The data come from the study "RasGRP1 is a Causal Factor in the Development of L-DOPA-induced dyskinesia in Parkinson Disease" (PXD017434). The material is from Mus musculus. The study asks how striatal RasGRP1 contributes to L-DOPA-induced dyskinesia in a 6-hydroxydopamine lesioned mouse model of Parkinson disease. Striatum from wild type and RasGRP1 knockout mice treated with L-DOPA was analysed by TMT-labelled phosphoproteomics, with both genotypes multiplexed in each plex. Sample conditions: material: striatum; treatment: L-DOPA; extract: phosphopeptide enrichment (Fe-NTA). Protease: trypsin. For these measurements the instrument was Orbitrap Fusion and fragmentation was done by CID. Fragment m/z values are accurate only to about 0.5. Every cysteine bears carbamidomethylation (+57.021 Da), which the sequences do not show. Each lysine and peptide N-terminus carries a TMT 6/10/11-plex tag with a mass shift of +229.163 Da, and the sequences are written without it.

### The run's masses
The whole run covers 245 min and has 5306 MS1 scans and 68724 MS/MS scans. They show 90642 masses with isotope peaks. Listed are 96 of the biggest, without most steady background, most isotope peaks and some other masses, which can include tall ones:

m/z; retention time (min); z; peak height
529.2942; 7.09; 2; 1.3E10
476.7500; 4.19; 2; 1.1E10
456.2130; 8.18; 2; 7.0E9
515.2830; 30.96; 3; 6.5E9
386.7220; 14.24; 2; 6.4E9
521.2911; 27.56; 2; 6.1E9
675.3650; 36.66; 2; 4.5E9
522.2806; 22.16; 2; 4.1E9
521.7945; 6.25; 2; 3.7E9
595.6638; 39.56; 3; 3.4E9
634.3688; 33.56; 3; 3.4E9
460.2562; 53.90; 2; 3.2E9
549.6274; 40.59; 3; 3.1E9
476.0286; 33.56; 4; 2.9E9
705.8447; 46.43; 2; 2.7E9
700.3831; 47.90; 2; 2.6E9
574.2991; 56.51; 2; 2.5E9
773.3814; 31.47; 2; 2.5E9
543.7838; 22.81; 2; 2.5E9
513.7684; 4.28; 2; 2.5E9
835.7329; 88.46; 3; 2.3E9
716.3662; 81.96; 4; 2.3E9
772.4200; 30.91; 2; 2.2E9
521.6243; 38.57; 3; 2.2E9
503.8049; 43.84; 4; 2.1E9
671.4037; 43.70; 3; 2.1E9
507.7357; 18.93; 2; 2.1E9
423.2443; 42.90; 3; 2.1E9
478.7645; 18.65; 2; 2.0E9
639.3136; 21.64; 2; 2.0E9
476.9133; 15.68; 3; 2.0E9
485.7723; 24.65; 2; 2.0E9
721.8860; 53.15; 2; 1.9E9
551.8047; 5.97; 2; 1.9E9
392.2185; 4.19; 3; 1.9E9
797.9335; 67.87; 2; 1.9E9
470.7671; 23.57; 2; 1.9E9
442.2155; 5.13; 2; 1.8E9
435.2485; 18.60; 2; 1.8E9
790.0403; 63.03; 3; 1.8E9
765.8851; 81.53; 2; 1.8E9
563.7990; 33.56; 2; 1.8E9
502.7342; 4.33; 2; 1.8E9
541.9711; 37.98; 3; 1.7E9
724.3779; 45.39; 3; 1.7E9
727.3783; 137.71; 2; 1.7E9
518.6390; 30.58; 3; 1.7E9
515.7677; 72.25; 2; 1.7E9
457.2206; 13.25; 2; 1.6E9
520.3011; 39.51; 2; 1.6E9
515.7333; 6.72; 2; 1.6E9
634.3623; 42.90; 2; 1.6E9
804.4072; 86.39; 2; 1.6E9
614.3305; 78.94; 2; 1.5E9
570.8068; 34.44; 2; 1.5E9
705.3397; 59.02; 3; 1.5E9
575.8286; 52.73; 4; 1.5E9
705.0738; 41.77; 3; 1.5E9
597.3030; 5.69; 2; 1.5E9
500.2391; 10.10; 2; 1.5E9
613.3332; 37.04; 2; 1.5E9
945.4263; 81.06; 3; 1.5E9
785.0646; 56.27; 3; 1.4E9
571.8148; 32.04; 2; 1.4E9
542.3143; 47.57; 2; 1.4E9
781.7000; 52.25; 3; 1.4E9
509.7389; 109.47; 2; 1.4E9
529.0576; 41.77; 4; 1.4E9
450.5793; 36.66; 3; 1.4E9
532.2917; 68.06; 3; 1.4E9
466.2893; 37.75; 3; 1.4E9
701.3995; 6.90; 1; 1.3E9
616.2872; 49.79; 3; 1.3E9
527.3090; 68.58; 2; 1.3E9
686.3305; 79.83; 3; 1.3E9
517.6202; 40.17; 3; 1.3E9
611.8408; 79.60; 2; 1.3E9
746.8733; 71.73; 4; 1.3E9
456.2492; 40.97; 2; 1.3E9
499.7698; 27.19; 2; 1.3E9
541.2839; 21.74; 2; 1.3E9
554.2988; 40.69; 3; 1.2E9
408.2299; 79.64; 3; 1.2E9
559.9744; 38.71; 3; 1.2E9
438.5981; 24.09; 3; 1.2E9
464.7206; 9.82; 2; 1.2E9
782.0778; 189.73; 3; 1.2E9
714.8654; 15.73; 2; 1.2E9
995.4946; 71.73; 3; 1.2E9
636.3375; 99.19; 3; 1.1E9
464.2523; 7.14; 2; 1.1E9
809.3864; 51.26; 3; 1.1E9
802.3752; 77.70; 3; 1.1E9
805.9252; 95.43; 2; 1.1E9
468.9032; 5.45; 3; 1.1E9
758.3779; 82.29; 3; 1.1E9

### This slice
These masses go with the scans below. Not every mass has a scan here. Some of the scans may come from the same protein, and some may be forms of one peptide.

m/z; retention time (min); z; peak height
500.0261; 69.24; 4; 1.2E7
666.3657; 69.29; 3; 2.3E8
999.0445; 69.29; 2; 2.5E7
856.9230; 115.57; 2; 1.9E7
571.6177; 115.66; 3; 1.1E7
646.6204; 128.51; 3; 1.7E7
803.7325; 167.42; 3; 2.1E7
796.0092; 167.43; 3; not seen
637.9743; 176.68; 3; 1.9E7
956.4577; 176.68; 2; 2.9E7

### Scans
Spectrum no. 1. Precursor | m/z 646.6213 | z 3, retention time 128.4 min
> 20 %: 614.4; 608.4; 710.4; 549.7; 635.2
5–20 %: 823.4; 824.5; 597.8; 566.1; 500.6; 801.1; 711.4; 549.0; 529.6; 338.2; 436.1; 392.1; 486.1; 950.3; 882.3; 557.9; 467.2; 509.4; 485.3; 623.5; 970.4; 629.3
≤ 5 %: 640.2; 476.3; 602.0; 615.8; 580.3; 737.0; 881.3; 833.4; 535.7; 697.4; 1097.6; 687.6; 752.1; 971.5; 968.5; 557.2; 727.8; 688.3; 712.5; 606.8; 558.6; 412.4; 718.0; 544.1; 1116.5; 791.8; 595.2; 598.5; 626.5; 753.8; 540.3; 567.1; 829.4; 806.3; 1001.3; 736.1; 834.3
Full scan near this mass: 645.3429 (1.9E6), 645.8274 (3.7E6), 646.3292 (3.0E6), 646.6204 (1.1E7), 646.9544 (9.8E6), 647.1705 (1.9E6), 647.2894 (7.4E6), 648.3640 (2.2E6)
Candidates, best first: {"GSES(ph)PNSFLDQEYR": 0.75, "GS(ph)ESPNSFLDQEYR": 0.25}
Marked peaks for the first candidate: 338.2 = y2+; 467.2 = y3+; 595.2 = y4+; 710.4 = y5+; 823.4 = y6+; 970.4 = y7+; 486.1 = y7++; 529.6 = y8++; 635.2 = y10++; 881.3 = b6+; 968.5 = b7+; 801.1 = b12++; 436.1 = b7-H3PO4++; 509.4 = b8-H3PO4++; 566.1 = b9-H3PO4++; 833.4 = b13-H3PO4++; 614.4 = p-H3PO4+++; 711.4 = y5+ isotope; 971.5 = y7+ isotope

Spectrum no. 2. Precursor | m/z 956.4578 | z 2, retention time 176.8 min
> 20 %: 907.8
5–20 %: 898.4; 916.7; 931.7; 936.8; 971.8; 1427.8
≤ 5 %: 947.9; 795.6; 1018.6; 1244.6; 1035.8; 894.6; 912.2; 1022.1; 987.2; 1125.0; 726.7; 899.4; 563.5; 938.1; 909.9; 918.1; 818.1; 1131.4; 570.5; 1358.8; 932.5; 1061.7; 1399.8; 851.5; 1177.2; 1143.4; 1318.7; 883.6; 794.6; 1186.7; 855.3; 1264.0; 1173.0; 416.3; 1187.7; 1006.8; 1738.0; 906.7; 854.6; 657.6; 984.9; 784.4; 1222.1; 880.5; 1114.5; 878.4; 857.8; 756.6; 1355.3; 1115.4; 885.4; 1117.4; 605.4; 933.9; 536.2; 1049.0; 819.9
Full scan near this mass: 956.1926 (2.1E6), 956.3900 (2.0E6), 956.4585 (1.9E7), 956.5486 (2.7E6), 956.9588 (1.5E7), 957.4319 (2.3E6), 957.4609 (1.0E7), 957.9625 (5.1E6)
Candidates, best first: {"SVFYYEILNS(ph)PDR": 0.99}
Marked peaks: 894.6 = y7+; 563.5 = b3+; 726.7 = b4+; 1018.6 = b6+; 1244.6 = b8+; 1427.8 = b10-H3PO4+; 907.8 = p-H3PO4++

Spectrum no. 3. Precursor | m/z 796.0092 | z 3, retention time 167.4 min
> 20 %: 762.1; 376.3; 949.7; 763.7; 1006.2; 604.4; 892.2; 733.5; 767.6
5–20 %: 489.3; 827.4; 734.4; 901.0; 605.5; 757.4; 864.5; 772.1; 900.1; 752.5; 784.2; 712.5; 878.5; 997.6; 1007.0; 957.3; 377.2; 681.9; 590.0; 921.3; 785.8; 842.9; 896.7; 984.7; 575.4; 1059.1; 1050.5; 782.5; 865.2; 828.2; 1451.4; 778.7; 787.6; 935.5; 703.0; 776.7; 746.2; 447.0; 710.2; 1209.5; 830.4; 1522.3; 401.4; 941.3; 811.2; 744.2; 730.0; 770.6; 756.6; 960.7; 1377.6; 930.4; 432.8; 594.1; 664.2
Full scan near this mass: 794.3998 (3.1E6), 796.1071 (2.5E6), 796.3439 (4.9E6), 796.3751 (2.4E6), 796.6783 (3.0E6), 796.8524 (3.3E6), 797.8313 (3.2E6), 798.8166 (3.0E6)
Candidates, best first: {"DIGS(ph)ES(ph)TEDQAMEDIK": 0.55, "DIGS(ph)EST(ph)EDQAMEDIK": 0.30, "DIGSES(ph)T(ph)EDQAMEDIK": 0.15}
Marked peaks for the first candidate: 376.3 = y1+; 489.3 = y2+; 604.4 = y3+; 733.5 = y4+; 864.5 = y5+; 432.8 = y5++; 935.5 = y6+; 590.0 = y8++; 811.2 = b5+; 1451.4 = b10+; 762.1 = b11++; 827.4 = b12++; 892.2 = b13++; 949.7 = b14++; 1006.2 = b15++; 664.2 = b4-H2O+; 778.7 = b12-H3PO4++; 842.9 = b13-H3PO4++; 763.7 = p-H3PO4+++; 377.2 = y1+ isotope

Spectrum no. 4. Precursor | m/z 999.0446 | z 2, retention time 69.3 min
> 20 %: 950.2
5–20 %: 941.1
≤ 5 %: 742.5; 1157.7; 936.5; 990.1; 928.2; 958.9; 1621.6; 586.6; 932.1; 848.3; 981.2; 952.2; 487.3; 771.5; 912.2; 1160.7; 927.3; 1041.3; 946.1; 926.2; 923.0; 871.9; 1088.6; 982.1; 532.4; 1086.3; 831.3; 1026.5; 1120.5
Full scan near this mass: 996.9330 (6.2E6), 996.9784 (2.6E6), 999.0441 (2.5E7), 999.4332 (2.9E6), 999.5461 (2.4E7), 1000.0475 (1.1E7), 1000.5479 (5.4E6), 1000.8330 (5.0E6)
Candidates, best first: {"QEVTGSSAVS(ph)PIRK": 0.90}
Marked peaks: 532.4 = y2+; 742.5 = y4+; 487.3 = b2+; 1088.6 = b9+; 1621.6 = b13+; 1157.7 = b10-H3PO4+; 950.2 = p-H3PO4++; 990.1 = p-H2O++

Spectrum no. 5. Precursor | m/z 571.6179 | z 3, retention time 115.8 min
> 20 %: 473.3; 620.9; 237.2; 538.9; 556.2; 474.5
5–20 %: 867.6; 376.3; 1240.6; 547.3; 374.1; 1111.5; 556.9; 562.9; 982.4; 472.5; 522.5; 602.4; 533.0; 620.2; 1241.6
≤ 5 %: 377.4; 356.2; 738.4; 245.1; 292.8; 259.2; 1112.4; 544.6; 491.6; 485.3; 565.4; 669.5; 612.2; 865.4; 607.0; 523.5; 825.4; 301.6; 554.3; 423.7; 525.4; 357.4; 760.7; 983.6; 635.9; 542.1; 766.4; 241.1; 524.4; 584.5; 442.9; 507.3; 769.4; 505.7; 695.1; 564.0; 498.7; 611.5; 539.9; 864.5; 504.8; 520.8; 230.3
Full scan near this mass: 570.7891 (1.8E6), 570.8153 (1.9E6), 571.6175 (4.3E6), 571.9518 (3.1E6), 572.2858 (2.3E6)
Candidates, best first: {"LS(ph)LDEDEEPK": 0.99}
Marked peaks: 376.3 = y1+; 473.3 = y2+; 237.2 = y2++; 423.7 = y5++; 738.4 = b4+; 867.6 = b5+; 982.4 = b6+; 1111.5 = b7+; 556.2 = b7++; 1240.6 = b8+; 620.9 = b8++; 669.5 = b9++; 525.4 = b3-H3PO4+; 769.4 = b5-H3PO4+; 442.9 = b6-H3PO4++; 507.3 = b7-H3PO4++; 547.3 = b7-H2O++; 538.9 = p-H3PO4+++; 377.4 = y1+ isotope; 474.5 = y2+ isotope; 983.6 = b6+ isotope; 1112.4 = b7+ isotope; 1241.6 = b8+ isotope

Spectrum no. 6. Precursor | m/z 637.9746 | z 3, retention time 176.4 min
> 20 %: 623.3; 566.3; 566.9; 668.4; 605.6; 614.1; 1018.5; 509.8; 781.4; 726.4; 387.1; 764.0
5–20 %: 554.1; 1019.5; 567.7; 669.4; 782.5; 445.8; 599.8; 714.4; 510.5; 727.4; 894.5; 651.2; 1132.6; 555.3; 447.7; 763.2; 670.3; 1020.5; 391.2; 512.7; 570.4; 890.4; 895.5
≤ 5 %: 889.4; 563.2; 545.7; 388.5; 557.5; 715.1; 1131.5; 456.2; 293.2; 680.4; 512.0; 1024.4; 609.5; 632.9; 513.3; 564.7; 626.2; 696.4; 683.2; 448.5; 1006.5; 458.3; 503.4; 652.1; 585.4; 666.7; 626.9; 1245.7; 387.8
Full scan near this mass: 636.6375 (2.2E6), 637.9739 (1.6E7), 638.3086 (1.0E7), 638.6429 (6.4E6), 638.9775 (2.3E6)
The same neutral mass as scan 2, in a different charge state and at about the same time. Shared peaks include scan 2's b4+, b6+ and y7+.
Candidates, best first: {"SVFYYEILNS(ph)PDR": 0.99}
Marked peaks: 387.1 = y3+; 554.1 = y4+; 668.4 = y5+; 781.4 = y6+; 391.2 = y6++; 894.5 = y7+; 447.7 = y7++; 726.4 = b4+; 889.4 = b5+; 1018.5 = b6+; 509.8 = b6++; 1131.5 = b7+; 566.3 = b7++; 623.3 = b8++; 456.2 = y4-H3PO4+; 570.4 = y5-H3PO4+; 651.2 = y5-NH3+; 614.1 = b8-H2O++; 714.4 = b10-H3PO4++; 605.6 = p-H3PO4+++; 652.1 = y5-NH3+ isotope; 669.4 = y5+ isotope; 727.4 = b4+ isotope; 782.5 = y6+ isotope; 895.5 = y7+ isotope; 1019.5 = b6+ isotope

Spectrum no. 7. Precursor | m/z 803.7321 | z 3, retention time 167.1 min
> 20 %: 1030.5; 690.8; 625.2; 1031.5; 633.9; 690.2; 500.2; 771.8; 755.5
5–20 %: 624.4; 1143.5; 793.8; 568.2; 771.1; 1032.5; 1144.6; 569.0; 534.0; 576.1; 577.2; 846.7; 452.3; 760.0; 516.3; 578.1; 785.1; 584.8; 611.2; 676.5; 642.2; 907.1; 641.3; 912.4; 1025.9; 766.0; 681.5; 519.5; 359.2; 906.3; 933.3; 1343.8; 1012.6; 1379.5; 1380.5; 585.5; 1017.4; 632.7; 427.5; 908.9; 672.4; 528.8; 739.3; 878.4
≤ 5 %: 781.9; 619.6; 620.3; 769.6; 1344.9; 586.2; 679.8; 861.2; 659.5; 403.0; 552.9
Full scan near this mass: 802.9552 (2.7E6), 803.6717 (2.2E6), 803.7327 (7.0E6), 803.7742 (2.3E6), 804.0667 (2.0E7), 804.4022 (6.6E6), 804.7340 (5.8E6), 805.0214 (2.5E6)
Candidates, best first: {"SNS(ph)PAHYSLLPSLQMDALR": 0.90, "S(ph)NSPAHYSLLPSLQMDALR": 0.10}
Marked peaks for the first candidate: 359.2 = y3+; 933.3 = y8+; 1030.5 = y9+; 1143.5 = y10+; 1343.8 = y12+; 672.4 = y12++; 452.3 = b6++; 534.0 = b7++; 633.9 = b9++; 1379.5 = b10+; 690.8 = b10++; 1025.9 = b16++; 500.2 = b3-H3PO4+; 584.8 = b9-H3PO4++; 641.3 = b10-H3PO4++; 625.2 = b9-H2O++ or b9-NH3++; 771.1 = p-H3PO4+++; 1031.5 = y9+ isotope; 1144.6 = y10+ isotope; 1344.9 = y12+ isotope; 1380.5 = b10+ isotope

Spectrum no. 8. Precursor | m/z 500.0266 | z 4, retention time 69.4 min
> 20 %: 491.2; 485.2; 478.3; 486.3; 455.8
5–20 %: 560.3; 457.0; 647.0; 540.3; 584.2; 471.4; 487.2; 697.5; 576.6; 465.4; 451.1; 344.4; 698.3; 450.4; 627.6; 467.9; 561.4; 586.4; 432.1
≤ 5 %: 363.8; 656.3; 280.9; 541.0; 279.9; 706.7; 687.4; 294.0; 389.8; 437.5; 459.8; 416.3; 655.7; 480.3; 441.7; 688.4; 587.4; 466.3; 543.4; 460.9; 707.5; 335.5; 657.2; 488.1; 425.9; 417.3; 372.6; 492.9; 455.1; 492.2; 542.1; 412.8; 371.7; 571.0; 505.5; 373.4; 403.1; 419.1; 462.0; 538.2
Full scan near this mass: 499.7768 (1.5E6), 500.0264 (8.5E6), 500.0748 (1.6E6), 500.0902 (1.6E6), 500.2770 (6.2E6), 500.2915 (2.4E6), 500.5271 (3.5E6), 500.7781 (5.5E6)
Candidates, best first: {"QEVTGSSAVS(ph)PIRK": 0.95}
Marked peaks: 540.3 = y7++; 584.2 = y8++; 471.4 = y11+++; 586.4 = b3+; 687.4 = b4+; 344.4 = b4++; 491.2 = y7-H3PO4++; 647.0 = y10-H2O++; 697.5 = y11-H2O++; 587.4 = b3+ isotope; 688.4 = b4+ isotope

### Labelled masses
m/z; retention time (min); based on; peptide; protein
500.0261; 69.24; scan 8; QEVTGSSAVS(ph)PIRK; Cnksr2
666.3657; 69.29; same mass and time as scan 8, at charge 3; QEVTGSSAVS(ph)PIRK; Cnksr2
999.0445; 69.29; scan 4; QEVTGSSAVS(ph)PIRK; Cnksr2
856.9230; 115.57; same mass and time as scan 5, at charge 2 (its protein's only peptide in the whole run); LS(ph)LDEDEEPK; Adgrb2 (rests on one peptide)
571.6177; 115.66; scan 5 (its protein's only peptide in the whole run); LS(ph)LDEDEEPK; Adgrb2 (rests on one peptide)
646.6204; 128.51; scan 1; GSES(ph)PNSFLDQEYR (site uncertain); Cnksr2
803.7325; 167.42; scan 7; SNS(ph)PAHYSLLPSLQMDALR (site uncertain); Cnksr2
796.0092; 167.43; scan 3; DIGS(ph)ES(ph)TEDQAMEDIK (site uncertain); CSN1S1 of Bos taurus, a contaminant
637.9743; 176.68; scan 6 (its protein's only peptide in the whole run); SVFYYEILNS(ph)PDR; Ywhae (rests on one peptide)
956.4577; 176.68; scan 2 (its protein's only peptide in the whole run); SVFYYEILNS(ph)PDR; Ywhae (rests on one peptide)

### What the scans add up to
- Scans 1, 4, 7 and 8: 3 peptides of Connector enhancer of kinase suppressor of ras 2 (Cnksr2, Q80YA9). These scans cover residues 387-400, 503-521 and 747-760 of its 1032 residues.